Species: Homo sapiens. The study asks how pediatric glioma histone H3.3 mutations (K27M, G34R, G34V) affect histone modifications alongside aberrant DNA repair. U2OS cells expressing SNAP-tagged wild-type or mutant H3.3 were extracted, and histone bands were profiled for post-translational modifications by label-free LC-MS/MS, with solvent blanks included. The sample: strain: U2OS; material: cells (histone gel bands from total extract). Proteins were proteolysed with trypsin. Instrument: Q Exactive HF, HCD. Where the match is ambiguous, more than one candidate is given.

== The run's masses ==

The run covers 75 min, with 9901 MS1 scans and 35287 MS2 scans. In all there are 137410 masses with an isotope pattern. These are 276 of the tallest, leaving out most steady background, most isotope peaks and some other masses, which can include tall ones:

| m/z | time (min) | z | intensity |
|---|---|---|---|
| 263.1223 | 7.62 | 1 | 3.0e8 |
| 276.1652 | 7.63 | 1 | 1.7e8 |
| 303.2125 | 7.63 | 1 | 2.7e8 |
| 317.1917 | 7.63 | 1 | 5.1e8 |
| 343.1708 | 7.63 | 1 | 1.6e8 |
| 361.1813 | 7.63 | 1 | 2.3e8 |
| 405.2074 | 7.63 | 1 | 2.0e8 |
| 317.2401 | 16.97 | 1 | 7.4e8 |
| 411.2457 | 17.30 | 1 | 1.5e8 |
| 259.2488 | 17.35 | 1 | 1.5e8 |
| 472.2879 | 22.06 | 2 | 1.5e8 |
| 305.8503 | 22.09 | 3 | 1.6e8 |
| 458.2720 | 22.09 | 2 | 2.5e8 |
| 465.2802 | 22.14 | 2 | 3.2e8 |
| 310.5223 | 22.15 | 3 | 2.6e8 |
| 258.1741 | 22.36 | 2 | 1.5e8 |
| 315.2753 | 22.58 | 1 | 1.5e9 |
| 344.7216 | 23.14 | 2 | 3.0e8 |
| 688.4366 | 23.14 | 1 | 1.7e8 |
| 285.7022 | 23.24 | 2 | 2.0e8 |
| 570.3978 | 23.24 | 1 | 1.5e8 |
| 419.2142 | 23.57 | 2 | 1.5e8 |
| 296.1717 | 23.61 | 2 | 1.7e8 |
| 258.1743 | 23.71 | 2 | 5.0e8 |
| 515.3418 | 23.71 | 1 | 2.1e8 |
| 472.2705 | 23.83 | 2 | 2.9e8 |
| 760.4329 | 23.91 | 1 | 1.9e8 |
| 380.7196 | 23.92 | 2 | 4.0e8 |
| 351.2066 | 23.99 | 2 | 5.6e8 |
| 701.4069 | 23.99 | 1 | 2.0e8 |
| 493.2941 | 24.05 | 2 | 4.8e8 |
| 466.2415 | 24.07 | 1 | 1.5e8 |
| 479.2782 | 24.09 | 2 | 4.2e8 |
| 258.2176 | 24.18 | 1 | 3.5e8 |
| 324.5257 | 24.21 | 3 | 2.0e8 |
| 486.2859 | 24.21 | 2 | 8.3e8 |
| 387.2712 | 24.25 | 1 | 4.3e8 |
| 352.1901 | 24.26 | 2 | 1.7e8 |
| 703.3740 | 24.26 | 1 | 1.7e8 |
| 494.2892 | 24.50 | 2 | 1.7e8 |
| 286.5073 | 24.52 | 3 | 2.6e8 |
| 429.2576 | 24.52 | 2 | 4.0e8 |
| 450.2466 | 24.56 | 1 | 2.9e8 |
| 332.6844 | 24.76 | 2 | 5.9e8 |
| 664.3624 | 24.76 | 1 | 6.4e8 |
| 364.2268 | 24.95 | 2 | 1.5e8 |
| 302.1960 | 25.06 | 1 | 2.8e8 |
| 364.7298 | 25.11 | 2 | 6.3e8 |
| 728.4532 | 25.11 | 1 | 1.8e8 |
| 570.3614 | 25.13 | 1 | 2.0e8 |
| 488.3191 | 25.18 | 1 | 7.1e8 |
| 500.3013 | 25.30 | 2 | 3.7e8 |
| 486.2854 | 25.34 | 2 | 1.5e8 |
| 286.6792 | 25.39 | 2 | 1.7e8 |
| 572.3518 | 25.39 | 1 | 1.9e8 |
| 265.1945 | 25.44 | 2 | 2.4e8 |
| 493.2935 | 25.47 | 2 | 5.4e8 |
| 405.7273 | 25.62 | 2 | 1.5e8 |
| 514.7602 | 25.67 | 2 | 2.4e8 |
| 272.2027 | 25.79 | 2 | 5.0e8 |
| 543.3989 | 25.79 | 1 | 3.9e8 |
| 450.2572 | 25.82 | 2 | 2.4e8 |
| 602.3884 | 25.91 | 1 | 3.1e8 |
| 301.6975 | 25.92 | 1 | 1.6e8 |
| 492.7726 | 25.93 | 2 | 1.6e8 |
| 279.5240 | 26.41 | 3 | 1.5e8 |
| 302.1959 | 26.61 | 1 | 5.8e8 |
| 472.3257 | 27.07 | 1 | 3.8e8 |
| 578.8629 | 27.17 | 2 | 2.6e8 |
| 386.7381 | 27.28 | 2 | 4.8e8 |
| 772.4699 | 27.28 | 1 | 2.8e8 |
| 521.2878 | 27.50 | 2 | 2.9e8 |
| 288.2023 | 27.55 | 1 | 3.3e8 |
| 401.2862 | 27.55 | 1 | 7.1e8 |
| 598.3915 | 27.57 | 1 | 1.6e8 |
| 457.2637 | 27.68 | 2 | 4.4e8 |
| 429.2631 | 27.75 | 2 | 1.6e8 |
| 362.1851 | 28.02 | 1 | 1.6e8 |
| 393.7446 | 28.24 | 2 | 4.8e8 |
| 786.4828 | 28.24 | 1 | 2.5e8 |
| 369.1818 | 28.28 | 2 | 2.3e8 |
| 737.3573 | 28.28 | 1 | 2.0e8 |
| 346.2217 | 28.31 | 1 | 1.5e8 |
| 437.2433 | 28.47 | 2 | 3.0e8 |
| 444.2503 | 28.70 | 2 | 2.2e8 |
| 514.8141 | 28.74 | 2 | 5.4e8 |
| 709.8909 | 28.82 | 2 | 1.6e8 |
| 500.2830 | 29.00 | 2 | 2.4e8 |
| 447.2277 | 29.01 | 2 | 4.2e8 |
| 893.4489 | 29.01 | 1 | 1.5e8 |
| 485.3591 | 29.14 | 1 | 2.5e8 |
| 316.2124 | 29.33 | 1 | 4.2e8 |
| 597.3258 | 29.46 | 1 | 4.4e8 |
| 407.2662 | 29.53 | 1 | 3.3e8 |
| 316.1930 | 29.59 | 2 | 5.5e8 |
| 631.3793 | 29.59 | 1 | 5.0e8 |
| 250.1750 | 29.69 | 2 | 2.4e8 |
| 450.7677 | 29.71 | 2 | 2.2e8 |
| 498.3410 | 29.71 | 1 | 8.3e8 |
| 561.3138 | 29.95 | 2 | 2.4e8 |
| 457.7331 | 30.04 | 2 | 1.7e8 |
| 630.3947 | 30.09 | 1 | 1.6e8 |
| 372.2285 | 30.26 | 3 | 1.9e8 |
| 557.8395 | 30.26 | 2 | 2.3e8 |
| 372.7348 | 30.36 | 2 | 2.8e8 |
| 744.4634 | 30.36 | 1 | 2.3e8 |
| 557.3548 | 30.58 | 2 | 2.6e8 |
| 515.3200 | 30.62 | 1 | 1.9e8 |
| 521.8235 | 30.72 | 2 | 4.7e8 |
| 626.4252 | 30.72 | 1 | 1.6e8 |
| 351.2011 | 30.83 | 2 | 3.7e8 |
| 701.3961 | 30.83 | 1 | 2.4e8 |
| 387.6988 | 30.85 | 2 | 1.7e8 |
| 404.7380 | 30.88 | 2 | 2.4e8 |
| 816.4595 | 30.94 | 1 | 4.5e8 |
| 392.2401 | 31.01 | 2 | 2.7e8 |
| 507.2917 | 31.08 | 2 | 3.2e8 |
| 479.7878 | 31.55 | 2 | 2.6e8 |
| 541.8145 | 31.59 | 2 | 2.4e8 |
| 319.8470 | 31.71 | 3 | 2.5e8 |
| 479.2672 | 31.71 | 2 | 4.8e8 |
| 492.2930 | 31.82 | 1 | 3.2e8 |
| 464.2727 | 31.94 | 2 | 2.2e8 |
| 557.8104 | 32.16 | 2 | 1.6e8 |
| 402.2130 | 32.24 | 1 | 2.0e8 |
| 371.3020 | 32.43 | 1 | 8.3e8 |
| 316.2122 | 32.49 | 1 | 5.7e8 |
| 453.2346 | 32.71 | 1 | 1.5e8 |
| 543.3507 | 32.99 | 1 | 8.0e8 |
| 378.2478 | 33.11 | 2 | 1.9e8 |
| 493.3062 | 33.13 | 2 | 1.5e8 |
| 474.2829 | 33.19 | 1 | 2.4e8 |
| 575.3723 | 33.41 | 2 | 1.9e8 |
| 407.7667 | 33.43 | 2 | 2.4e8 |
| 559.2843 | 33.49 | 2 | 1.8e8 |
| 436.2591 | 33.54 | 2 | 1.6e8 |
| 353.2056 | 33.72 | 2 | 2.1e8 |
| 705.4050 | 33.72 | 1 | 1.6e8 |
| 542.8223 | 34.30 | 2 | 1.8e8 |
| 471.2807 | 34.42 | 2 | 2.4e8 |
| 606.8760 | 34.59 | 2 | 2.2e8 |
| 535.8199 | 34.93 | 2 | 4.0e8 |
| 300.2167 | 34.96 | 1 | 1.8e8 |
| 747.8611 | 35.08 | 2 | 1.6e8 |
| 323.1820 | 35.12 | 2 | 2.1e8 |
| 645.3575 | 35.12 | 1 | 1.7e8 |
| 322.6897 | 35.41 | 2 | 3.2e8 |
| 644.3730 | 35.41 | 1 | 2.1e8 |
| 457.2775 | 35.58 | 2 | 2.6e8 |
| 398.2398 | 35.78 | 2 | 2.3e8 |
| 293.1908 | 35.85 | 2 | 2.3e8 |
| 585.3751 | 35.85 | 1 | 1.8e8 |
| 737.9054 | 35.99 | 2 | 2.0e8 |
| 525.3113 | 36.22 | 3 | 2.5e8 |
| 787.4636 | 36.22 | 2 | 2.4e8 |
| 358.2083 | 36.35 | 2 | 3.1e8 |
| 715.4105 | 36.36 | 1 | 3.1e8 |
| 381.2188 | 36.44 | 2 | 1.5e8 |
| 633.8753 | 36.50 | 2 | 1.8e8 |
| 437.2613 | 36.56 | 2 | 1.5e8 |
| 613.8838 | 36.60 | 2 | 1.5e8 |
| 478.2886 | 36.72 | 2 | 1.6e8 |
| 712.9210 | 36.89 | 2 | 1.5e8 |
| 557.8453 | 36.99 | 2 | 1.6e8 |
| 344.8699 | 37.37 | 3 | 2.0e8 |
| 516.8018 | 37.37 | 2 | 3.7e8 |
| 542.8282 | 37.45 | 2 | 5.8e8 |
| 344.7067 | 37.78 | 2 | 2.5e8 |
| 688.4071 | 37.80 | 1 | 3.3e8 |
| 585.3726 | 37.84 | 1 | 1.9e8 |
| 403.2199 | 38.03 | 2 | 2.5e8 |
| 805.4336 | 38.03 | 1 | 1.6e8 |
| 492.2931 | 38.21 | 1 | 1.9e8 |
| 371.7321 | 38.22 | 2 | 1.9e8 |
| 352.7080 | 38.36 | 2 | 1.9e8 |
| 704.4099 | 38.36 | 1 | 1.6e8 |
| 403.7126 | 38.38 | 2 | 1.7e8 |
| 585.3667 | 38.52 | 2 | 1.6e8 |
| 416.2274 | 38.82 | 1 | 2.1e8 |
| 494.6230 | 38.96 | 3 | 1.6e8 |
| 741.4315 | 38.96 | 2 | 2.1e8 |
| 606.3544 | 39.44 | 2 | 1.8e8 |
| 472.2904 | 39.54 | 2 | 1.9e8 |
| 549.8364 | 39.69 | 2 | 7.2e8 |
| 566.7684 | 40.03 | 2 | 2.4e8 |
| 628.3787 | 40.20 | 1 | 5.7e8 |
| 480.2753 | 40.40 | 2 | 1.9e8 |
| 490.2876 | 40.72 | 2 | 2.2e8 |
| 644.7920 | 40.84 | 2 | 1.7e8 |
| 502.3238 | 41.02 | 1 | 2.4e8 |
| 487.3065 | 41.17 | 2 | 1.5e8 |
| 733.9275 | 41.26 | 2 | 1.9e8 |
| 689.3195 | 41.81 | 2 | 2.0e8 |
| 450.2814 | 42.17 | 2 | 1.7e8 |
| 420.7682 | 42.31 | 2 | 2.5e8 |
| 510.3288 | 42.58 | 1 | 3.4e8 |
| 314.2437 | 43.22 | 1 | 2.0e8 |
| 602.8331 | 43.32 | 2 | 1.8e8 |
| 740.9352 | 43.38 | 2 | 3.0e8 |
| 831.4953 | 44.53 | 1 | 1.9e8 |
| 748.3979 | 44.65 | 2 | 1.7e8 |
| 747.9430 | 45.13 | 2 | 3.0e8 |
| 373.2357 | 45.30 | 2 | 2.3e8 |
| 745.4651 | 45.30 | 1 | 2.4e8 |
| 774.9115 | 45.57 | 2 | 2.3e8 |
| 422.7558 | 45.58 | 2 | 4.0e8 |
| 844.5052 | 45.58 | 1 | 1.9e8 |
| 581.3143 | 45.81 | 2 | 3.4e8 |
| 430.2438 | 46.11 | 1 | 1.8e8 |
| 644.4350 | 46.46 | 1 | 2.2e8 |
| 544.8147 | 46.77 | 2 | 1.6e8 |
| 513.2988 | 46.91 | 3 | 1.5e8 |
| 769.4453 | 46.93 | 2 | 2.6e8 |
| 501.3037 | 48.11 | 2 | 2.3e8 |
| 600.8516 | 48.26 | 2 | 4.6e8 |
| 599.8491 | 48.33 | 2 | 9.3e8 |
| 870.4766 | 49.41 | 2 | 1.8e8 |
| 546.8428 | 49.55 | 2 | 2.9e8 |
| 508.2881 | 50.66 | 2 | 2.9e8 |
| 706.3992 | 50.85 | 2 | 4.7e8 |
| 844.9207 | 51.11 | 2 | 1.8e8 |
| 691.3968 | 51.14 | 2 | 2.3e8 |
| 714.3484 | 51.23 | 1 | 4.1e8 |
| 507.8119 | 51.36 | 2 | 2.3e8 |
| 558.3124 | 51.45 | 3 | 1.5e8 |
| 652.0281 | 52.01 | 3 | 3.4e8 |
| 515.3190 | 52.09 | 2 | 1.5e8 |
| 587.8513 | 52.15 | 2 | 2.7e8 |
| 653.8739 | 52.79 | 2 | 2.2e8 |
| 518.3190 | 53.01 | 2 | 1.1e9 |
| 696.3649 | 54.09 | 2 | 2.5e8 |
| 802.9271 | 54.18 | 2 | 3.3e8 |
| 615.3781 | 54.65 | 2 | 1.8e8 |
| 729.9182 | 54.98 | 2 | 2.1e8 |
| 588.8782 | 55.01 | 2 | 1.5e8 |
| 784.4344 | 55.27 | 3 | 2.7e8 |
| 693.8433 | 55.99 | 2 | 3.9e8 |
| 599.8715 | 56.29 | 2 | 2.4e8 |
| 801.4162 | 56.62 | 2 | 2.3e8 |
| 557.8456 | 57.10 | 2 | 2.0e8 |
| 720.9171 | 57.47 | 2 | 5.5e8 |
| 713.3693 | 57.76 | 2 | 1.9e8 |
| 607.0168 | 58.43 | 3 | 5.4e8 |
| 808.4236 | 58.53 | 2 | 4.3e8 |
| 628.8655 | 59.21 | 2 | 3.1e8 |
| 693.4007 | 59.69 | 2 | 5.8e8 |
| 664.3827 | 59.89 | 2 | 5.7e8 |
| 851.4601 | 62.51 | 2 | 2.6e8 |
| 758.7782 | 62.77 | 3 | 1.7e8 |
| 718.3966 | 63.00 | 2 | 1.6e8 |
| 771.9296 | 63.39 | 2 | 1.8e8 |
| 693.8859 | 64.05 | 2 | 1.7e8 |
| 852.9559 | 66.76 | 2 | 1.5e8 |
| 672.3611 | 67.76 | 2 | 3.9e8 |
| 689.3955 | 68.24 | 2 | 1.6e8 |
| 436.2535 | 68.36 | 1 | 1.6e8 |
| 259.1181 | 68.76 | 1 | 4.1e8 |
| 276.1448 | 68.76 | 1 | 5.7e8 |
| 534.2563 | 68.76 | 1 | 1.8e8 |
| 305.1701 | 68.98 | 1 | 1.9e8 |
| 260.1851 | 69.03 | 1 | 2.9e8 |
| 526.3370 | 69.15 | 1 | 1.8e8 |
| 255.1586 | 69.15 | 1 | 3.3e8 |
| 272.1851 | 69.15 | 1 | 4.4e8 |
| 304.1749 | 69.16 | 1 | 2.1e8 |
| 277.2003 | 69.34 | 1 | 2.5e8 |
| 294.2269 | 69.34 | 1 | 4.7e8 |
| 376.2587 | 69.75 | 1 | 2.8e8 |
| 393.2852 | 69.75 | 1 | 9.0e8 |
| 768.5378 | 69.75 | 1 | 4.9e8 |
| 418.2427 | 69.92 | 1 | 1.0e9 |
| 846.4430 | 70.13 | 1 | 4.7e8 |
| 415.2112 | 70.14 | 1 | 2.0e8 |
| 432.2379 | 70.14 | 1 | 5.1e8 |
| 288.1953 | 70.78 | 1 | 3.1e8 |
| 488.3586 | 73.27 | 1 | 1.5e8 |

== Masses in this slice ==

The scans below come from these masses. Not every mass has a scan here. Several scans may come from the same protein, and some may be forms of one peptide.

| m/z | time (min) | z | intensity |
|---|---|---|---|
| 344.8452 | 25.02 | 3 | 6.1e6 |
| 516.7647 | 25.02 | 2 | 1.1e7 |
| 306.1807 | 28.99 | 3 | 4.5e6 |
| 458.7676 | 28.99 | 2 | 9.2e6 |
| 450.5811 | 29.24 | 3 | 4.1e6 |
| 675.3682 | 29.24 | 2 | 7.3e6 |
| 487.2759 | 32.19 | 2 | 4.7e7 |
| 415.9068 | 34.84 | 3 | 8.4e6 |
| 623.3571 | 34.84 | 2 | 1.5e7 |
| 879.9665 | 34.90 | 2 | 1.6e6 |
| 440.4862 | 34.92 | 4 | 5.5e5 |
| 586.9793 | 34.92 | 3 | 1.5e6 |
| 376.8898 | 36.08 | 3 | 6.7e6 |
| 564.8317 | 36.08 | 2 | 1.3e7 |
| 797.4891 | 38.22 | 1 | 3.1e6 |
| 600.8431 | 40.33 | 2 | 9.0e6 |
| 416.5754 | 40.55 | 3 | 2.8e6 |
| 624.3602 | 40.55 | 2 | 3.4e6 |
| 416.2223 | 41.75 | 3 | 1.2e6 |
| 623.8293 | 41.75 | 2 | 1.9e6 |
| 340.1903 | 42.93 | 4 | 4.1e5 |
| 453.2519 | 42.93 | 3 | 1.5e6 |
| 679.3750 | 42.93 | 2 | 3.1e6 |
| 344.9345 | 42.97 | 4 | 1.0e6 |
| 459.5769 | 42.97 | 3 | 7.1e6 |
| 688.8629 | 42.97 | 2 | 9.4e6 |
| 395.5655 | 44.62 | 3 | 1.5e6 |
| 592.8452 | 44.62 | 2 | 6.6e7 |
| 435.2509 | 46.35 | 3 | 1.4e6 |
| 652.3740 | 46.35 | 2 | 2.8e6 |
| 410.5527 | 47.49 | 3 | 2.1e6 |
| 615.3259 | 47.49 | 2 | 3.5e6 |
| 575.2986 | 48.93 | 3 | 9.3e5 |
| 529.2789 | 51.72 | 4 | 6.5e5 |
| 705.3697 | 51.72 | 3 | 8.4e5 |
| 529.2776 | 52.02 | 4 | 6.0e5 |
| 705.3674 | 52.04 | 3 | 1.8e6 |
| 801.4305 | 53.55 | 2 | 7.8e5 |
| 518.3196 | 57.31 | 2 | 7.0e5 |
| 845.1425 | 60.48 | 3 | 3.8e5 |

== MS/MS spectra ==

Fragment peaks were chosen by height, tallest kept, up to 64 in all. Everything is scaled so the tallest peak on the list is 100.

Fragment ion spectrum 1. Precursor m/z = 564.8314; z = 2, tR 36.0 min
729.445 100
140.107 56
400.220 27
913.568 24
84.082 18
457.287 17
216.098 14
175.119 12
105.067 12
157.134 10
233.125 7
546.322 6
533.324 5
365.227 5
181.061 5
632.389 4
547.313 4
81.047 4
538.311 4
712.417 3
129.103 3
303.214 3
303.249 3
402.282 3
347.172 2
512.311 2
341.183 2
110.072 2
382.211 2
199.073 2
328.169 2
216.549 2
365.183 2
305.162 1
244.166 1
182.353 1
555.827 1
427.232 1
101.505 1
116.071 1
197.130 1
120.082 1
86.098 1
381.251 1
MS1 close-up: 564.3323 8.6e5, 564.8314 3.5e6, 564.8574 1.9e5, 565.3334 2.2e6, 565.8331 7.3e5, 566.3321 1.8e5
Peak identities:
- Imm-K-NH3, 84.082
- y1, 175.119
- PV internal, 197.130
- b2-NH3, 199.073
- b2, 216.098
- y2, 303.214
- PVM internal, 328.169
- y6²⁺, 365.227
- K[+56.0262]PV internal, 381.251
- b3-H2O, 382.211
- b3, 400.220
- y3, 402.282
- y7²⁺, 457.287
- y4, 533.324
- parent-H2O²⁺, 555.827
- y5, 632.389
- y6-NH3, 712.417
- y6, 729.445
- y7, 913.568
Putative IDs:
  SQK[+56.0262]PVMVKR 0.90

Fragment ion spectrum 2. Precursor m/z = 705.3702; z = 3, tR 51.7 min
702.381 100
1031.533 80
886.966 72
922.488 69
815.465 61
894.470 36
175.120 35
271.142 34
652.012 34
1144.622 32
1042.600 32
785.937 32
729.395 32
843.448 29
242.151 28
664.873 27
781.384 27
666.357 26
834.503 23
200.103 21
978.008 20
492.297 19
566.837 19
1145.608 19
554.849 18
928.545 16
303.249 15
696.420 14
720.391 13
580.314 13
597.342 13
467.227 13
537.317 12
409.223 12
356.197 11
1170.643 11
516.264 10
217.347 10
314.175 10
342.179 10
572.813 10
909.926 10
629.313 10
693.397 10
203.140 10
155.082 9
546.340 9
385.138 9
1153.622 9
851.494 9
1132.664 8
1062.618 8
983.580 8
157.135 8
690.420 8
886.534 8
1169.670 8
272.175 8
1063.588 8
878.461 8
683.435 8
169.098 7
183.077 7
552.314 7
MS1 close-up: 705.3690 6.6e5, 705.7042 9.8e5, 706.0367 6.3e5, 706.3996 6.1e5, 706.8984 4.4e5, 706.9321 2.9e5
Peak identities:
- y1, 175.120
- AQ internal, 200.103
- b3, 271.142
- EK[+56.0262] internal, 314.175
- b4, 342.179
- y3, 409.223
- y8²⁺, 516.264
- y4, 537.317
- y9²⁺, 572.813
- y10²⁺, 664.873
- y5, 666.357
- y11-H2O²⁺, 720.391
- y11²⁺, 729.395
- y6, 781.384
- y12²⁺, 785.937
- y13²⁺, 843.448
- y14-NH3²⁺, 878.461
- y14²⁺, 886.966
- y7, 894.470
- y15²⁺, 922.488
- y16-NH3²⁺, 978.008
- y8, 1031.533
- y9, 1144.622
Putative IDs:
  AAQASDLEK[+56.0262]IHLDEKSFR 0.90

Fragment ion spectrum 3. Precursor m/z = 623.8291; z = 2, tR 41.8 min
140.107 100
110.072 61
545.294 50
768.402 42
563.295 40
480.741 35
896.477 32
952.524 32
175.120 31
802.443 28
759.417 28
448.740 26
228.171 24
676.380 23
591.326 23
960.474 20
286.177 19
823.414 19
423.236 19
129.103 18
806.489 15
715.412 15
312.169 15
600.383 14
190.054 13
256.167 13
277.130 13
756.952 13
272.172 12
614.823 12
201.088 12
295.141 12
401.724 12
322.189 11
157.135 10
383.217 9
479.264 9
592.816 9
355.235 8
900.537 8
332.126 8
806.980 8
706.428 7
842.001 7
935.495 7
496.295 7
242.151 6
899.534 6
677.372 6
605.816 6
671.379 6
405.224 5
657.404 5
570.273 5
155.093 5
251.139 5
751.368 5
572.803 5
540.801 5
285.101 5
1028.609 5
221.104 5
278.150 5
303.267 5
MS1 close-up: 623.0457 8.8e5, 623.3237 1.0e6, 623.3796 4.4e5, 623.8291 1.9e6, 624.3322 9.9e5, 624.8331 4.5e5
Peak identities:
- Imm-H, 110.072
- y1, 175.120
- b2, 286.177
- y2, 322.189
- b3-H2O, 405.224
- b3, 423.236
- y8-CH4SO²⁺, 448.740
- y8²⁺, 480.741
- y9-CH4SO²⁺, 540.801
- y5, 563.295
- b4, 570.273
- y9²⁺, 572.803
- parent-CH4SO²⁺, 591.326
- y6, 676.380
- y7-CH4SO, 759.417
- y7, 823.414
- y8-CH4SO, 896.477
- y8, 960.474
Putative IDs:
  TK[+56.0262]HM[+15.9949]LPSGFR at M+1 0.90

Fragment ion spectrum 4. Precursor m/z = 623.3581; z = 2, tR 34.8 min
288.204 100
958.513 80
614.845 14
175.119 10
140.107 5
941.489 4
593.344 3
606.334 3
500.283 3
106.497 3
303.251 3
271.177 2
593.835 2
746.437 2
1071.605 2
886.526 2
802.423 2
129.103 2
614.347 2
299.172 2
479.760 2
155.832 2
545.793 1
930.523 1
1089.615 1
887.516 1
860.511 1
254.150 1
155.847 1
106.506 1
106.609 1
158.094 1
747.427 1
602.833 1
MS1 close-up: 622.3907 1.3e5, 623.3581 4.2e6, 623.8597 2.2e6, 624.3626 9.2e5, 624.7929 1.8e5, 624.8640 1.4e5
Peak identities:
- y1-NH3, 158.094
- y1, 175.119
- a2, 271.177
- y2, 288.204
- b2, 299.172
- b7²⁺, 479.760
- y4, 500.283
- parent-H2O²⁺, 614.347
- parent-NH3²⁺, 614.845
- b5, 746.437
- y6-NH3, 802.423
- y7-NH3, 930.523
- b7-NH3, 941.489
- b7, 958.513
- b8, 1071.605
Putative IDs:
  K[+56.0262]NKYRPDLR 0.35
  anything else 0.65

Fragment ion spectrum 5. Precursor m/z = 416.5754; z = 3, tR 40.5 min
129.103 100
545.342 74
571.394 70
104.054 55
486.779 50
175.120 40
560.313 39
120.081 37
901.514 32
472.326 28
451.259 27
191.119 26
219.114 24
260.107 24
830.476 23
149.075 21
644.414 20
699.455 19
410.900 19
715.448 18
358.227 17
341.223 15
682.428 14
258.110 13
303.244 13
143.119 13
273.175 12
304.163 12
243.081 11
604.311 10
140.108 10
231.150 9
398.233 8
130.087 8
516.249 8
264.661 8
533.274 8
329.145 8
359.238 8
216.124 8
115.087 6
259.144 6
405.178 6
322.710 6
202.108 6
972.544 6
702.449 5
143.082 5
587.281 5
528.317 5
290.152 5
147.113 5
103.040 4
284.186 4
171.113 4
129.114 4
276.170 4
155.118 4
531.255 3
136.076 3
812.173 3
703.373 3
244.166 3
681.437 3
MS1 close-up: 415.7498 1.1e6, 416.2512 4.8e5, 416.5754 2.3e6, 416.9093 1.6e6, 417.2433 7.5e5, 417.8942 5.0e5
Peak identities:
- AA-CO internal, 115.087
- Imm-F, 120.081
- Imm-R, 129.114
- AA internal, 143.082
- AV-CO internal, 143.119
- AV internal, 171.113
- y1, 175.120
- FA-CO internal, 191.119
- FA internal, 219.114
- AAD internal, 258.110
- b2-NH3, 259.144
- y4-NH3²⁺, 264.661
- y4²⁺, 273.175
- b2, 276.170
- FAA internal, 290.152
- y2, 304.163
- y5²⁺, 322.710
- AADA internal, 329.145
- y6²⁺, 358.227
- FAAD internal, 405.178
- parent-NH3³⁺, 410.900
- y8²⁺, 451.259
- y9²⁺, 486.779
- b5-NH3, 516.249
- y4-NH3, 528.317
- b5, 533.274
- y4, 545.342
- y10²⁺, 560.313
- b6-NH3, 587.281
- b6, 604.311
- y5, 644.414
- b7, 703.373
- y6, 715.448
- y7, 830.476
- y8, 901.514
- y9, 972.544
Putative IDs:
  KFAADAVKLER 0.99

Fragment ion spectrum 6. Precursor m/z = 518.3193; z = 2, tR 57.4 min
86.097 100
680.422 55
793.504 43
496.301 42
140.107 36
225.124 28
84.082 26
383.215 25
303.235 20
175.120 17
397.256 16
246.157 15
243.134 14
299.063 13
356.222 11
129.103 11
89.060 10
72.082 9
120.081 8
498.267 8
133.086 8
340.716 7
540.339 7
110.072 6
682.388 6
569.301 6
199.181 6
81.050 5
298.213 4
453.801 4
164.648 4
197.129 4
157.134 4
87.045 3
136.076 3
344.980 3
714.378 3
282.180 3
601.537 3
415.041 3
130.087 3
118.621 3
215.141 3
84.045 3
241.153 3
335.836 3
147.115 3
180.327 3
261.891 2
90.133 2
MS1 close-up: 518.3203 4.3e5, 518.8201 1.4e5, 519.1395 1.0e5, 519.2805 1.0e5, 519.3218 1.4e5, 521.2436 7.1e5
Peak identities: -
Putative IDs: none found

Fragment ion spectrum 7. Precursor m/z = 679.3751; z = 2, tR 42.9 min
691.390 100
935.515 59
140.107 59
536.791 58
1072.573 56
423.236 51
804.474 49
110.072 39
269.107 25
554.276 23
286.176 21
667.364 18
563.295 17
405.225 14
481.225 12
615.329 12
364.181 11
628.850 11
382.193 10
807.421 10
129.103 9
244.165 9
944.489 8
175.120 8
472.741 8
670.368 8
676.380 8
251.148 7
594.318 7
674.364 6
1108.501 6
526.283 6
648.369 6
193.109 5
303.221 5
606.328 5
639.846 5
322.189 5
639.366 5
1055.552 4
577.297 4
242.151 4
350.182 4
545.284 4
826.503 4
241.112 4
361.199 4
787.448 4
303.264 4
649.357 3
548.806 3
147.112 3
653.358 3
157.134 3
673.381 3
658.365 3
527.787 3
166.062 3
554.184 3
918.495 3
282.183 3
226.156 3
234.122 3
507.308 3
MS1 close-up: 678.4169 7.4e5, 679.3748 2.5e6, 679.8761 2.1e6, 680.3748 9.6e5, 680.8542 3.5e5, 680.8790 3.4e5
Peak identities:
- Imm-H, 110.072
- y1-H2O, 129.103
- y1, 147.112
- HM-CO internal, 241.112
- HM internal, 269.107
- b2, 286.176
- K[+56.0262]H internal, 322.189
- GFR internal, 361.199
- HML internal, 382.193
- b3-H2O, 405.225
- b3, 423.236
- y4, 507.308
- a4, 526.283
- y9-H2O²⁺, 527.787
- y9²⁺, 536.791
- PSGFR internal, 545.284
- b4, 554.276
- b10²⁺, 606.328
- y10²⁺, 628.850
- a5, 639.366
- b5-H2O, 649.357
- b5, 667.364
- parent-H2O²⁺, 670.368
- y6-H2O, 673.381
- y6-NH3, 674.364
- y6, 691.390
- y7-NH3, 787.448
- y7, 804.474
- y8-NH3, 918.495
- y8, 935.515
- y9, 1072.573
Putative IDs:
  TK[+56.0262]HMLPSGFRK 0.90

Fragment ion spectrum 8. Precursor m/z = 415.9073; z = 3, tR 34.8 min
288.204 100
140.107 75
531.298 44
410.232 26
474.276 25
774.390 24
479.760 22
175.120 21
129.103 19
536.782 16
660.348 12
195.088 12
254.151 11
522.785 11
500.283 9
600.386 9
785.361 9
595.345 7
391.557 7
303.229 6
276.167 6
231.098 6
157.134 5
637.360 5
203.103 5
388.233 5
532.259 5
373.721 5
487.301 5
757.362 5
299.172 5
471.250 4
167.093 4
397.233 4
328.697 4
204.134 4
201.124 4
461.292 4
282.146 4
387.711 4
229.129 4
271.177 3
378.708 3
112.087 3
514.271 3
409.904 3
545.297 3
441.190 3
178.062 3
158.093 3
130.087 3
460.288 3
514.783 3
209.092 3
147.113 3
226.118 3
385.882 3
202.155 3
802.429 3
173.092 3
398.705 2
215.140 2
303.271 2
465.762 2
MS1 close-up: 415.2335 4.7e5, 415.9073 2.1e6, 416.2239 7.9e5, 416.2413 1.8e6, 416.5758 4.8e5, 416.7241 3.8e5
Peak identities:
- Imm-R-NH3, 112.087
- a1, 157.134
- y1-NH3, 158.093
- y1, 175.120
- a2, 271.177
- b2-NH3, 282.146
- y2, 288.204
- b2, 299.172
- y5²⁺, 328.697
- b5²⁺, 373.721
- parent-H2O³⁺, 409.904
- y6²⁺, 410.232
- y7-NH3²⁺, 465.762
- b7-NH3²⁺, 471.250
- y7²⁺, 474.276
- b7²⁺, 479.760
- y4, 500.283
- y8-NH3²⁺, 522.785
- y8²⁺, 531.298
- y6-NH3, 802.429
Putative IDs:
  K[+56.0262]NKYRPDLR 0.85
  anything else 0.15

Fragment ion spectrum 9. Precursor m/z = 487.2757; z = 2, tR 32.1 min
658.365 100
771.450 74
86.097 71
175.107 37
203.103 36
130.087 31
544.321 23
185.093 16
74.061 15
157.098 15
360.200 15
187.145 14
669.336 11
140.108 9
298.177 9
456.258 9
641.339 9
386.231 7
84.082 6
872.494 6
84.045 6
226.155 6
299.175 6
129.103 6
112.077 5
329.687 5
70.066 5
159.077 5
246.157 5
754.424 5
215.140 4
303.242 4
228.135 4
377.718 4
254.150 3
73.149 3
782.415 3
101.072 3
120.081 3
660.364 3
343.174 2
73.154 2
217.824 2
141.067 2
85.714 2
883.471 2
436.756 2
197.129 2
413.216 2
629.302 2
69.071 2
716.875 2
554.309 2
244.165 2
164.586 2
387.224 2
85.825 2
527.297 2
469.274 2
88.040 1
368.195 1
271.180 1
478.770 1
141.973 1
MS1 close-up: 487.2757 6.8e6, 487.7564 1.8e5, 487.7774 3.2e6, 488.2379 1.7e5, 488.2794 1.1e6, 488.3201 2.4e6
Peak identities:
- a1, 74.061
- Imm-L/I, 86.097
- a2, 175.107
- b2-H2O, 185.093
- TI-CO internal, 187.145
- TI-H2O internal, 197.129
- b2, 203.103
- TI internal, 215.140
- IN internal, 228.135
- y2, 246.157
- NK[+56.0262]-CO internal, 271.180
- b3-H2O, 298.177
- NK[+56.0262] internal, 299.175
- y5²⁺, 329.687
- y3-NH3, 343.174
- y3, 360.200
- y6-NH3²⁺, 377.718
- y6²⁺, 386.231
- NK[+56.0262]N internal, 413.216
- y7²⁺, 436.756
- y4-NH3, 527.297
- y4, 544.321
- y5-NH3, 641.339
- y5, 658.365
- y6-NH3, 754.424
- y6, 771.450
- b7-NH3, 782.415
- y7, 872.494
Putative IDs:
  TTINK[+56.0262]NAR 0.90

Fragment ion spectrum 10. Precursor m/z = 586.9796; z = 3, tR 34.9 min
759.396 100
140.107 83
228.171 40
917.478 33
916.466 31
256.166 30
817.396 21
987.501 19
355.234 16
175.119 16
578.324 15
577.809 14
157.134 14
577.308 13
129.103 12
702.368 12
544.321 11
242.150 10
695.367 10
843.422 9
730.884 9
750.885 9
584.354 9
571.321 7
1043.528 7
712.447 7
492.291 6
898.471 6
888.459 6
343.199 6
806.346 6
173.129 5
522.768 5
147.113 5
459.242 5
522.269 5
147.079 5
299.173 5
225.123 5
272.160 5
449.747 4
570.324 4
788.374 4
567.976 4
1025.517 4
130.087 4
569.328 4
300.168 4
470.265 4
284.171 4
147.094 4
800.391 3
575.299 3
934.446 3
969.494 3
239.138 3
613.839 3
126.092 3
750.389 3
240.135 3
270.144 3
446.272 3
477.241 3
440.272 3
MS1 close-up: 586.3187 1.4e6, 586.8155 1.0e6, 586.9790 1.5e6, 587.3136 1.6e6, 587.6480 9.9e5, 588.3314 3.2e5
Peak identities:
- y1, 175.119
- b2-NH3, 225.123
- b2, 242.150
- b3, 299.173
- y8²⁺, 492.291
- y14³⁺, 567.976
- y5, 584.354
- y10²⁺, 613.839
- y11²⁺, 695.367
- y6, 712.447
- y12²⁺, 730.884
- y13-H2O²⁺, 750.389
- y13-NH3²⁺, 750.885
- y13²⁺, 759.396
Putative IDs:
  GK[+56.0262]GAYQDRDKPAQIR 0.90

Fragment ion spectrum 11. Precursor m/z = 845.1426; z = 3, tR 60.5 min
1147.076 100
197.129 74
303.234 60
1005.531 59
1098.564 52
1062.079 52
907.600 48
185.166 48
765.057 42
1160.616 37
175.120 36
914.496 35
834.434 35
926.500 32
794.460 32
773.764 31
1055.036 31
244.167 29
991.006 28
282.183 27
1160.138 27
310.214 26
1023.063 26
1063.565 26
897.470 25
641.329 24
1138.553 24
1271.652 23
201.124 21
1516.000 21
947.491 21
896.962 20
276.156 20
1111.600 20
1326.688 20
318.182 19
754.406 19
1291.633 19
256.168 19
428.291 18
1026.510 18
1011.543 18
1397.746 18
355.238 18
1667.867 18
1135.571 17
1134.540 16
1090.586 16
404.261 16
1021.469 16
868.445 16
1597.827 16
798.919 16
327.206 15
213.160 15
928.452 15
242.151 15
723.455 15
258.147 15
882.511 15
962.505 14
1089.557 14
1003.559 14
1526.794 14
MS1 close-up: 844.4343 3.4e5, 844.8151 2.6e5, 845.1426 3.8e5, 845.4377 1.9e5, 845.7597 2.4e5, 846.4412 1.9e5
Peak identities:
- a2, 185.166
- b2, 213.160
- y2-H2O, 258.147
- y2, 276.156
- b3, 310.214
- AK[+56.0262]A internal, 327.206
- y5, 641.329
- y6, 754.406
- y21³⁺, 773.764
- y14²⁺, 798.919
- y15²⁺, 834.434
- y7, 882.511
- y16²⁺, 926.500
- y18²⁺, 1005.531
- y8, 1011.543
- y19²⁺, 1062.079
- y20²⁺, 1111.600
- y21²⁺, 1160.138
- y11, 1326.688
- y12, 1397.746
- y15, 1667.867
Putative IDs:
  LVPVLSAK[+56.0262]AAQASDLEKIHLDEK at M+2 0.90

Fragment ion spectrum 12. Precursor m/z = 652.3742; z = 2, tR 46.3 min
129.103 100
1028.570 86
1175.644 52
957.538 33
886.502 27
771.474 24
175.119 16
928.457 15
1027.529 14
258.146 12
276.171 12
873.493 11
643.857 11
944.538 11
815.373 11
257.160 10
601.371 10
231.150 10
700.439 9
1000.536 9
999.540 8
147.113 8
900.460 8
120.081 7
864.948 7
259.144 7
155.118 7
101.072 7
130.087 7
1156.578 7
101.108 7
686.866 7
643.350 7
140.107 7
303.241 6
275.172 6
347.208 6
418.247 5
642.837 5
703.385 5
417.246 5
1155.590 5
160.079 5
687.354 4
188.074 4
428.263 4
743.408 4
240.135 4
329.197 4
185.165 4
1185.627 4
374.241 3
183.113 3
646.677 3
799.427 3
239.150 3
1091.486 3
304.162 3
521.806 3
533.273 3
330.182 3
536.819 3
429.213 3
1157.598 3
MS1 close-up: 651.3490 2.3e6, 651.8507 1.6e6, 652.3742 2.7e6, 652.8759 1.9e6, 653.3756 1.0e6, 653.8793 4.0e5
Relative to scan 5, this peptide measures about 56.03 Da heavier. Recurring here: scan 5's b2, b5, b7, y1 and y2. Shifted by that mass: that scan's y4 to 601.371, y5 to 700.439, y6 to 771.474, y7 to 886.502, y8 to 957.538.
Peak identities:
- a1, 101.108
- Imm-F, 120.081
- y1, 175.119
- b2-NH3, 259.144
- b2, 276.171
- y2, 304.162
- b3-H2O, 329.197
- b3-NH3, 330.182
- b3, 347.208
- y3, 417.246
- b4, 418.247
- b5, 533.273
- y4, 601.371
- parent-NH3²⁺, 643.857
- y5, 700.439
- b7, 703.385
- y6, 771.474
- y7, 886.502
- y8, 957.538
- y9, 1028.570
- y10, 1175.644
Putative IDs:
  KFAADAVK[+56.0262]LER 0.90

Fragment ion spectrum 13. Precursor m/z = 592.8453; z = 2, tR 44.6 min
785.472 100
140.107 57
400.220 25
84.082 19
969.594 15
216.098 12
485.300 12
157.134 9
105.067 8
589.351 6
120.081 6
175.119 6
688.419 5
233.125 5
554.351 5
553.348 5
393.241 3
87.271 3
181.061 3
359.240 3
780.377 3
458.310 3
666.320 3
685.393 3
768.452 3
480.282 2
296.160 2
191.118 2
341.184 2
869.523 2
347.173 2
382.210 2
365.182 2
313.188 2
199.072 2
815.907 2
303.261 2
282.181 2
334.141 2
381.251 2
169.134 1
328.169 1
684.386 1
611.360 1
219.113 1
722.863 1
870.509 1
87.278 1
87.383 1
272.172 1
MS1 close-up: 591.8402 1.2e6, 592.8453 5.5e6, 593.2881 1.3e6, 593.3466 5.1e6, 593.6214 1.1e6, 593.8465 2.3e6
Compared with scan 1, the neutral mass is about 56.03 Da heavier. Recurring here: that scan's b2, b3 and y1. Moved by the same mass: scan 1's y2 to 359.240, y3 to 458.310, y4 to 589.351, y5 to 688.419, y6 to 785.472.
Peak identities:
- y1, 175.119
- b2-NH3, 199.072
- b2, 216.098
- K[+56.0262]P internal, 282.181
- QK[+56.0262] internal, 313.188
- PVM internal, 328.169
- y2, 359.240
- K[+56.0262]PV internal, 381.251
- b3-H2O, 382.210
- y6²⁺, 393.241
- b3, 400.220
- y3, 458.310
- y7²⁺, 485.300
- y4, 589.351
- PVMVK[+56.0262] internal, 611.360
- y5, 688.419
- y6-NH3, 768.452
- y6, 785.472
- y7, 969.594
Putative IDs:
  SQK[+56.0262]PVMVK[+56.0262]R 0.90

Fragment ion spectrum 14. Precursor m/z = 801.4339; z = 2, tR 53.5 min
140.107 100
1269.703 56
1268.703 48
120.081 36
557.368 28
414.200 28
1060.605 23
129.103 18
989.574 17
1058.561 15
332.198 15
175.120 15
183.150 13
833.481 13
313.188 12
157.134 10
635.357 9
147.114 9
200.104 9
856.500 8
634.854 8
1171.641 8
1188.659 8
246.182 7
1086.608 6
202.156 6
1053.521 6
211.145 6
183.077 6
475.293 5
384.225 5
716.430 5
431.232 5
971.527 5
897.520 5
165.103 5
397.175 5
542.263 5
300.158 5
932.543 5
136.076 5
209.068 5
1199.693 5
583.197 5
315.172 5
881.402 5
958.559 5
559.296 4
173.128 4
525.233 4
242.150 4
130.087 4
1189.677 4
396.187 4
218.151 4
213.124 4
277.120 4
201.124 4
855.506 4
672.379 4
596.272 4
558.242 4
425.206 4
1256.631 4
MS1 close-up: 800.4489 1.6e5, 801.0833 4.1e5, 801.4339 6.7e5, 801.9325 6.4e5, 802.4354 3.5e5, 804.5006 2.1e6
Peak identities:
- Imm-F, 120.081
- y1-H2O, 129.103
- y1-NH3, 130.087
- y1, 147.114
- y2, 246.182
- K[+56.0262]QA internal, 384.225
- b3-H2O, 396.187
- b3-NH3, 397.175
- b3, 414.200
- b4-NH3, 525.233
- b4, 542.263
- y5, 557.368
- b5-NH3, 596.272
- y7, 833.481
- y8, 932.543
- y9, 989.574
- y10, 1060.605
- y11-NH3, 1171.641
- y11, 1188.659
Putative IDs:
  DNK[+56.0262]QAGVFEPTIVK 0.90

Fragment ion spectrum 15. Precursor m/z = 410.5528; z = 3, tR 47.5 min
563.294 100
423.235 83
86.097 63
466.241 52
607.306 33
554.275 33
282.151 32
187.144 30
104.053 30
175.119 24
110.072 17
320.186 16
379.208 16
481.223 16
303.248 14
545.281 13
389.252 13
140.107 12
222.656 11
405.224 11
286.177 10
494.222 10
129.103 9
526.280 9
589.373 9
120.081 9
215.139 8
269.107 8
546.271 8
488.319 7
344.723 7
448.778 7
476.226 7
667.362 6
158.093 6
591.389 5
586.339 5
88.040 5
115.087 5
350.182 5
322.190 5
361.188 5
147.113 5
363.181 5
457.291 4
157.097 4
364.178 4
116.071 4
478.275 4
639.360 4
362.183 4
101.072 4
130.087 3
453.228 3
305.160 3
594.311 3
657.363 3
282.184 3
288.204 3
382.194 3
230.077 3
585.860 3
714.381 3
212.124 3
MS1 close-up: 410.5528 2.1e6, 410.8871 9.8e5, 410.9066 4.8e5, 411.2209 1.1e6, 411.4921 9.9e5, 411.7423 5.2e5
Against scan 7, this peptide measures about 128.10 Da lighter. Shared peaks include scan 7's b2, b3, b4 and b5. Shifted by that mass: scan 7's y4 to 379.208 (y3 here), y6 to 563.294 (y5 here).
Peak identities:
- Imm-L/I, 86.097
- Imm-M, 104.053
- Imm-H, 110.072
- Imm-F, 120.081
- y1-NH3, 158.093
- y1, 175.119
- b3²⁺, 212.124
- HM internal, 269.107
- y5²⁺, 282.151
- b2, 286.177
- y2-NH3, 305.160
- y2, 322.190
- y3-NH3, 362.183
- y3, 379.208
- HML internal, 382.194
- b3-H2O, 405.224
- b3, 423.235
- K[+56.0262]HM internal, 453.228
- y4, 466.241
- a4, 526.280
- y5-H2O, 545.281
- y5-NH3, 546.271
- b4, 554.275
- y5, 563.294
- a5, 639.360
- b5, 667.362
Putative IDs:
  TK[+56.0262]HMLPSGFR 0.90

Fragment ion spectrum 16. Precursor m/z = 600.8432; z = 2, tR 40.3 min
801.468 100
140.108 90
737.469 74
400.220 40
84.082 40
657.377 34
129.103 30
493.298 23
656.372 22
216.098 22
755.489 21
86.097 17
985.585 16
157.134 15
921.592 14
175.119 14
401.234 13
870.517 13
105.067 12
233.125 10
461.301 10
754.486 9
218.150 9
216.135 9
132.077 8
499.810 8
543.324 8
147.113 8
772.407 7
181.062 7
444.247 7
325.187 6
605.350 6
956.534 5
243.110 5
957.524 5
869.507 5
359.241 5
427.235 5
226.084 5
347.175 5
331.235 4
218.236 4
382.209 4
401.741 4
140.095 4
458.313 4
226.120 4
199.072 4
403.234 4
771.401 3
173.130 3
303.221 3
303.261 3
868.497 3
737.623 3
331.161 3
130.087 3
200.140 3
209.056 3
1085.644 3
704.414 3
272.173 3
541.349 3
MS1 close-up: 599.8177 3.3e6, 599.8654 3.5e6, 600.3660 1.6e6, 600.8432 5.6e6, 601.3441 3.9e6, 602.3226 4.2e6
Compared with scan 13, the neutral mass is about 16.00 Da heavier. Recurring here: that scan's b2, b3, y1, y2 and y3. Shifted by that mass, divided by the ion's charge: that scan's y4 to 605.350, y5 to 704.414, y6 to 801.468, y6²⁺ to 401.234, y7 to 985.585.
Peak identities:
- y1, 175.119
- b2-NH3, 199.072
- b2, 216.098
- y2, 359.241
- b3-H2O, 382.209
- b3, 400.220
- y6²⁺, 401.234
- y3, 458.313
- y7-CH4SO²⁺, 461.301
- y7²⁺, 493.298
- y4-CH4SO, 541.349
- y4, 605.350
- y5, 704.414
- y6-CH4SO, 737.469
- y6, 801.468
- y7-CH4SO, 921.592
- y7, 985.585
Putative IDs:
  SQK[+56.0262]PVM[+15.9949]VK[+56.0262]R 0.90

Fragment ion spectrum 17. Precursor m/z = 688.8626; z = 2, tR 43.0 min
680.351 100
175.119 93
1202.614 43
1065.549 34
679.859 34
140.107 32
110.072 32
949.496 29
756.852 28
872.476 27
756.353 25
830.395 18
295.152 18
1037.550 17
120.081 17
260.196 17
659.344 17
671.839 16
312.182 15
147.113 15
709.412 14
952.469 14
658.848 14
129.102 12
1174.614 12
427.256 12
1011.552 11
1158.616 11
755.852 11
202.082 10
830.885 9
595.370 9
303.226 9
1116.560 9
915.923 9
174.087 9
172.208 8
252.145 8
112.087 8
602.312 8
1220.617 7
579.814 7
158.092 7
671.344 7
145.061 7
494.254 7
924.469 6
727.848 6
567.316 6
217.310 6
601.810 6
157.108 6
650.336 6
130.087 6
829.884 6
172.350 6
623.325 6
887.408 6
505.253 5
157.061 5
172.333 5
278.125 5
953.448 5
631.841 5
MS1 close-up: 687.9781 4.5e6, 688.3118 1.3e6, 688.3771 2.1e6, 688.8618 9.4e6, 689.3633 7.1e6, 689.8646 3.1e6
Peak identities:
- Imm-H, 110.072
- Imm-R-NH3, 112.087
- Imm-F, 120.081
- y1-H2O, 157.108
- y1-NH3, 158.092
- a2, 174.087
- y1, 175.119
- b2, 202.082
- y2-NH3, 295.152
- y2, 312.182
- b4, 505.253
- y9-NH3²⁺, 579.814
- y5, 595.370
- b10²⁺, 601.810
- b10²⁺ isotope, 602.312
- y10-NH3²⁺, 623.325
- y10²⁺, 631.841
- parent-H2O²⁺, 679.859
- parent-NH3²⁺, 680.351
- y6, 709.412
- y7, 872.476
- a8, 924.469
- b8, 952.469
- y8-NH3, 1011.552
- a9, 1037.550
- b9, 1065.549
- y9-NH3, 1158.616
- a10, 1174.614
- b10, 1202.614
Putative IDs:
  NSFRYNGLIHR 0.99

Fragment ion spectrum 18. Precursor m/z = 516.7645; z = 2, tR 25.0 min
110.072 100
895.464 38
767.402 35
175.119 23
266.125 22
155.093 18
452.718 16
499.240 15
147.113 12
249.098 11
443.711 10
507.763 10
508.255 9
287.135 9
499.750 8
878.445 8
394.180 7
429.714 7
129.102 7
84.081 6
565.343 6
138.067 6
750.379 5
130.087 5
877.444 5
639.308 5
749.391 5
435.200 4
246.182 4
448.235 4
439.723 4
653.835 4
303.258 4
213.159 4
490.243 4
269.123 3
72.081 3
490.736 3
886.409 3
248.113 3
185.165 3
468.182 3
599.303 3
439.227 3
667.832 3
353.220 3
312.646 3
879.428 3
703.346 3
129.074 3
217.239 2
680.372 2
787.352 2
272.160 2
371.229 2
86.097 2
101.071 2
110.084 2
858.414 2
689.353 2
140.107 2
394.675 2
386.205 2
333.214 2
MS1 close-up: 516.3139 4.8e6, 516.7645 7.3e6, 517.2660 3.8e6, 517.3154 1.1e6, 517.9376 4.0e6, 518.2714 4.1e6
Peak identities:
- Imm-V, 72.081
- Imm-K-NH3, 84.081
- Imm-Q, 101.071
- Imm-H, 110.072
- y1-H2O, 129.102
- y1-NH3, 130.087
- y1, 147.113
- y2, 246.182
- b2-H2O, 248.113
- b2-NH3, 249.098
- b2, 266.125
- b5²⁺, 312.646
- b6²⁺, 394.180
- b7-NH3²⁺, 435.200
- y7-H2O²⁺, 439.227
- y7-NH3²⁺, 439.723
- b7²⁺, 443.711
- y7²⁺, 448.235
- b4, 468.182
- parent-H2O²⁺, 507.763
- parent-NH3²⁺, 508.255
- y4, 565.343
- y5, 680.372
- y6-H2O, 749.391
- y6-NH3, 750.379
- y6, 767.402
- b6, 787.352
- y7-H2O, 877.444
- y7-NH3, 878.445
- b7, 886.409
- y7, 895.464
Putative IDs:
  HQSDRYVK 0.99

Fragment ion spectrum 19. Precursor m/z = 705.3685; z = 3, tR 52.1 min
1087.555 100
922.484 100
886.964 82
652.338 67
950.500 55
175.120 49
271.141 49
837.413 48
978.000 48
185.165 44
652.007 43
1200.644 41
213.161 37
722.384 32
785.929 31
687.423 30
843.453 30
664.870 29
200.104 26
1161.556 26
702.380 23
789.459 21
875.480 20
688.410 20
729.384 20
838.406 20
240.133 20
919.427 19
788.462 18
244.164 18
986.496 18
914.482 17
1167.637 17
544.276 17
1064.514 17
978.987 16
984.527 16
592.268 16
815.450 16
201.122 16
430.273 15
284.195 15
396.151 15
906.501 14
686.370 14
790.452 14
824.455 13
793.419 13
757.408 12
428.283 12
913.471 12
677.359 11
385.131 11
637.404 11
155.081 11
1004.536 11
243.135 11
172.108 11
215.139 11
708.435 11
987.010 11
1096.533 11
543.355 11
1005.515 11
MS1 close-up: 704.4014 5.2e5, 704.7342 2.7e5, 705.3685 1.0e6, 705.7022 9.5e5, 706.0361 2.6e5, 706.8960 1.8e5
The same precursor as scan 2 and at about the same time. A modification may sit on another residue here, which would move the fragments between the two sites. The peaks in common include that scan's b3, y1, y10²⁺, y11²⁺, y12²⁺, y13²⁺, y14²⁺ and y15²⁺.
Peak identities:
- AQ-CO internal, 172.108
- y1, 175.120
- AQ internal, 200.104
- LE-CO internal, 215.139
- LE internal, 243.135
- b3, 271.141
- y8²⁺, 544.276
- y10²⁺, 664.870
- y5, 722.384
- y11²⁺, 729.384
- y12²⁺, 785.929
- y6, 837.413
- y13²⁺, 843.453
- y14²⁺, 886.964
- y15-H2O²⁺, 913.471
- y15²⁺, 922.484
- y7, 950.500
- y16-NH3²⁺, 978.000
- y8, 1087.555
- y9, 1200.644
Putative IDs:
  AAQASDLEKIHLDEK[+56.0262]SFR 0.85
  anything else 0.15

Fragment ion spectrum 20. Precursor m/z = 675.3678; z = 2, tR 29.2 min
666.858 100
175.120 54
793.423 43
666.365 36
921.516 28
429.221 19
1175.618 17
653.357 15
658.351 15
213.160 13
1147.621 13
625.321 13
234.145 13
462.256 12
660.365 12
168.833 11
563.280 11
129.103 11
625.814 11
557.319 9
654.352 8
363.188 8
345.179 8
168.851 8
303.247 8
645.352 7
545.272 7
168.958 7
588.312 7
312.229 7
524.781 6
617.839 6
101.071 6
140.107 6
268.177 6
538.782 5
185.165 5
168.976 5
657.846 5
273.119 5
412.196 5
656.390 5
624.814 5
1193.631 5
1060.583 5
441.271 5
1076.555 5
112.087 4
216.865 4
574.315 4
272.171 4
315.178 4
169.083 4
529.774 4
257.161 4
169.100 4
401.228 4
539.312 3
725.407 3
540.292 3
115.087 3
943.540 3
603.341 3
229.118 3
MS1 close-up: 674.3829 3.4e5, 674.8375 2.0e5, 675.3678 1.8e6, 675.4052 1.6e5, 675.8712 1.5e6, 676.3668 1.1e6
Peak identities:
- Imm-Q, 101.071
- Imm-R-NH3, 112.087
- y1, 175.120
- y2-NH3, 257.161
- b3, 273.119
- a4, 401.228
- b4-NH3, 412.196
- b4, 429.221
- b10-H2O²⁺, 529.774
- b10²⁺, 538.782
- y9²⁺, 539.312
- b5-NH3, 540.292
- b5, 557.319
- b11²⁺, 588.312
- y10²⁺, 603.341
- parent-H2O²⁺, 666.365
- parent-NH3²⁺, 666.858
- b7, 725.407
- y7, 793.423
- y8, 921.516
- y9-NH3, 1060.583
- b10, 1076.555
- a11, 1147.621
- b11, 1175.618
Putative IDs:
  SGQRKPATSYVR 0.99

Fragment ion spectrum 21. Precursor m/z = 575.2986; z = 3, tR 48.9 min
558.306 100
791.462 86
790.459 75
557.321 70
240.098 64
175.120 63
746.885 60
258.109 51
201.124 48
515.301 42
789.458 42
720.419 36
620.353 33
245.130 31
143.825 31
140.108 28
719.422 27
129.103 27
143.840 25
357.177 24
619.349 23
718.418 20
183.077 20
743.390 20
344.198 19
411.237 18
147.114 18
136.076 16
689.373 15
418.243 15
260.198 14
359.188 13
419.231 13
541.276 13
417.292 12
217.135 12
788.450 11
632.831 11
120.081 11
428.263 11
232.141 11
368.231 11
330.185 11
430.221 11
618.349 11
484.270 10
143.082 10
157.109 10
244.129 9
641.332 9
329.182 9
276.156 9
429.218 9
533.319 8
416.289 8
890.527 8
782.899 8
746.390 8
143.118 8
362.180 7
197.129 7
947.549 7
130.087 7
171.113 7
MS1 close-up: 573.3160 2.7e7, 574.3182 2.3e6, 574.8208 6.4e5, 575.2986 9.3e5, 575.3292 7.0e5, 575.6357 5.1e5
Peak identities:
- y1-H2O, 129.103
- y1-NH3, 130.087
- b2, 143.082
- y1, 147.114
- y2, 276.156
- y5, 641.332
- y13-NH3²⁺, 782.899
Putative IDs:
  AAQASDLEK[+56.0262]IHLDEK 0.30
  anything else 0.70

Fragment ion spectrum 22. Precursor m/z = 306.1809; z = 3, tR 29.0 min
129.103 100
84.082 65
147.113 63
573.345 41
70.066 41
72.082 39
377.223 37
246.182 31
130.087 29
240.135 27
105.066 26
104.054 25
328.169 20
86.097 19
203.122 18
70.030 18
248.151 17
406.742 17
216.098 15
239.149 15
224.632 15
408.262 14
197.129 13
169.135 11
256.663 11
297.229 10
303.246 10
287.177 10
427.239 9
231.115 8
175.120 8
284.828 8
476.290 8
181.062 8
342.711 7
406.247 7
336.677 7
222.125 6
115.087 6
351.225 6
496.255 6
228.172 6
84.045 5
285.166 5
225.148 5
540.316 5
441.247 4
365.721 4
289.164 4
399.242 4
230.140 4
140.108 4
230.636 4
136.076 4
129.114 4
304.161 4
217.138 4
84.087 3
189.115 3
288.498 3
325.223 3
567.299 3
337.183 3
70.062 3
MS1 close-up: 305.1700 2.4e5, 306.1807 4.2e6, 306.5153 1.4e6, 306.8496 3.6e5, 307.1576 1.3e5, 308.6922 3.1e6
Peak identities:
- Imm-P, 70.066
- Imm-V, 72.082
- Imm-Q-NH3, 84.045
- Imm-K-NH3, 84.082
- Imm-M, 104.054
- y1-H2O, 129.103
- y1-NH3, 130.087
- y1, 147.113
- PV-CO internal, 169.135
- y3²⁺, 189.115
- PV internal, 197.129
- VM-CO internal, 203.122
- b2, 216.098
- y2-H2O, 228.172
- VM internal, 231.115
- y2, 246.182
- y5²⁺, 287.177
- KPV internal, 325.223
- PVM internal, 328.169
- y6-NH3²⁺, 342.711
- y6²⁺, 351.225
- y3, 377.223
- y7-NH3²⁺, 406.742
- PVMV internal, 427.239
- b4, 441.247
- y4, 476.290
- b5, 540.316
- y5, 573.345
Putative IDs:
  SQKPVMVK 0.99

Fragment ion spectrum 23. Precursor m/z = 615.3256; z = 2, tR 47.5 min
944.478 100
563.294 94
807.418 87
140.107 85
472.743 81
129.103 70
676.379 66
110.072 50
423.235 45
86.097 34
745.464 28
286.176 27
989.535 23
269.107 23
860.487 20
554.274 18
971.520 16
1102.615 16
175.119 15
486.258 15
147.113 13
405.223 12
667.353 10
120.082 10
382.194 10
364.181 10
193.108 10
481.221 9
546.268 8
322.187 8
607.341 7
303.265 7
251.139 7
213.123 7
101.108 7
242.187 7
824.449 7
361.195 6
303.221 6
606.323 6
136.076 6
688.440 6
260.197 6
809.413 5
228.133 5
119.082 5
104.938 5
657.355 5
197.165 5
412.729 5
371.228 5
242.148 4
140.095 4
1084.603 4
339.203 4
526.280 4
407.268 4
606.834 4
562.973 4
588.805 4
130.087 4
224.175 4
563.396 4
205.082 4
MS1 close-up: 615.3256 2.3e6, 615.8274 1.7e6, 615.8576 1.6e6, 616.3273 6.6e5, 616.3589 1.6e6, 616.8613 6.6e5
The same neutral mass as scan 15, at another charge and at about the same time. The peaks in common include scan 15's b2, b3, b4, b5, y1, y2 and y5.
Peak identities:
- Imm-L/I, 86.097
- Imm-H, 110.072
- Imm-F, 120.082
- y1, 175.119
- HM internal, 269.107
- b2, 286.176
- y2, 322.187
- y3-H2O, 361.195
- HML internal, 382.194
- b3-H2O, 405.223
- b3, 423.235
- y8²⁺, 472.743
- a4, 526.280
- y5-NH3, 546.268
- b4, 554.274
- y5, 563.294
- parent-H2O²⁺, 606.323
- b5, 667.353
- y6, 676.379
- y7, 807.418
- y8, 944.478
Putative IDs:
  TK[+56.0262]HMLPSGFR 0.90

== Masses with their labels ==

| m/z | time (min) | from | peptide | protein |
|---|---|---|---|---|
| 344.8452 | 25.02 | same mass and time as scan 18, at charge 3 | HQSDRYVK | RPL32 |
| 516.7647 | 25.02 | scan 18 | HQSDRYVK | RPL32 |
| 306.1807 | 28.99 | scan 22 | SQKPVMVK | RPL28 |
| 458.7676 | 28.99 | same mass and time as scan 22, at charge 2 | SQKPVMVK | RPL28 |
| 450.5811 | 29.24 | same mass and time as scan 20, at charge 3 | SGQRKPATSYVR | RPL28 |
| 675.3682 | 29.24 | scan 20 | SGQRKPATSYVR | RPL28 |
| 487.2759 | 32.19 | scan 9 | TTINK[+56.0262]NAR | RPL28 |
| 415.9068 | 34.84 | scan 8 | K[+56.0262]NKYRPDLR | RPL28 |
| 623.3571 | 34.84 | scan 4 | K[+56.0262]NKYRPDLR (only a guess) | RPL28, if the peptide is right |
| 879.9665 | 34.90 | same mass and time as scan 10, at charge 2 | GK[+56.0262]GAYQDRDKPAQIR | CCT4 |
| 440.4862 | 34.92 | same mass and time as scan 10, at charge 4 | GK[+56.0262]GAYQDRDKPAQIR | CCT4 |
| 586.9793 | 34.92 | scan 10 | GK[+56.0262]GAYQDRDKPAQIR | CCT4 |
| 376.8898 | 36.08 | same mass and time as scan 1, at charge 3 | SQK[+56.0262]PVMVKR | RPL28 |
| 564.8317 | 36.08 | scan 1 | SQK[+56.0262]PVMVKR | RPL28 |
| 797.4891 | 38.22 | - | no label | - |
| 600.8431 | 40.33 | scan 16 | SQK[+56.0262]PVM[+15.9949]VK[+56.0262]R | RPL28 |
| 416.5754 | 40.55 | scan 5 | KFAADAVKLER | TALDO1 |
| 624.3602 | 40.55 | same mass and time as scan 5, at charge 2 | KFAADAVKLER | TALDO1 |
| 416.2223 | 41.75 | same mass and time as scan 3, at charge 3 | TK[+56.0262]HM[+15.9949]LPSGFR at M+1 | RPL32 |
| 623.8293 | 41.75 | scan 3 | TK[+56.0262]HM[+15.9949]LPSGFR at M+1 | RPL32 |
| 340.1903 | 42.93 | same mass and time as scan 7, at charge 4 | TK[+56.0262]HMLPSGFRK | RPL32 |
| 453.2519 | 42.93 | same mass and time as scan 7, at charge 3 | TK[+56.0262]HMLPSGFRK | RPL32 |
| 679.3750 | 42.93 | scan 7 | TK[+56.0262]HMLPSGFRK | RPL32 |
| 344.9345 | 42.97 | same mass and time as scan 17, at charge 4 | NSFRYNGLIHR | RPL28 |
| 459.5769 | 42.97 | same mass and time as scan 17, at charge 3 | NSFRYNGLIHR | RPL28 |
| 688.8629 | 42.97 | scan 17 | NSFRYNGLIHR | RPL28 |
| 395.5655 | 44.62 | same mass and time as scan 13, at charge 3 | SQK[+56.0262]PVMVK[+56.0262]R | RPL28 |
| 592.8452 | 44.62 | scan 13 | SQK[+56.0262]PVMVK[+56.0262]R | RPL28 |
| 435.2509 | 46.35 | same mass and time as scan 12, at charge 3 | KFAADAVK[+56.0262]LER | TALDO1 |
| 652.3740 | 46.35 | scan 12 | KFAADAVK[+56.0262]LER | TALDO1 |
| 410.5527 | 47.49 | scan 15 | TK[+56.0262]HMLPSGFR | RPL32 |
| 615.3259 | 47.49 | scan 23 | TK[+56.0262]HMLPSGFR | RPL32 |
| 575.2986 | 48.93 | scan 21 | AAQASDLEK[+56.0262]IHLDEK (only a guess) | TALDO1, if the peptide is right |
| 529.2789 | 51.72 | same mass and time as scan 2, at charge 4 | AAQASDLEK[+56.0262]IHLDEKSFR | TALDO1 |
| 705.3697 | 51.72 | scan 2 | AAQASDLEK[+56.0262]IHLDEKSFR | TALDO1 |
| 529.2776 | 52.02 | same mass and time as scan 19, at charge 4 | AAQASDLEKIHLDEK[+56.0262]SFR | TALDO1 |
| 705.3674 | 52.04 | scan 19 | AAQASDLEKIHLDEK[+56.0262]SFR | TALDO1 |
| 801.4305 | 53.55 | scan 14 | DNK[+56.0262]QAGVFEPTIVK | TCP1 |
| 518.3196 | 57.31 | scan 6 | no label | - |
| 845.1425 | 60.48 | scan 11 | LVPVLSAK[+56.0262]AAQASDLEKIHLDEK at M+2 | TALDO1 |

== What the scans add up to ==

- Scans 1, 8, 9, 13, 16, 17, 20 and 22: 6 peptides of Large ribosomal subunit protein eL28 (RPL28, P46779). These scans cover residues 36-46, 68-87, 99-107 and 120-128 of its 137 residues. Scan 4 may belong here too.
- Scans 2, 5, 11, 12 and 19: 3 peptides of Transaldolase (TALDO1, P37837). These scans cover residues 270-295 and 314-324 of its 337 residues. Scan 21 may belong here too.
- Scans 3, 7, 15, 18 and 23: 3 peptides of Large ribosomal subunit protein eL32 (RPL32, P62910). These scans cover residues 23-30 and 66-76 of its 135 residues.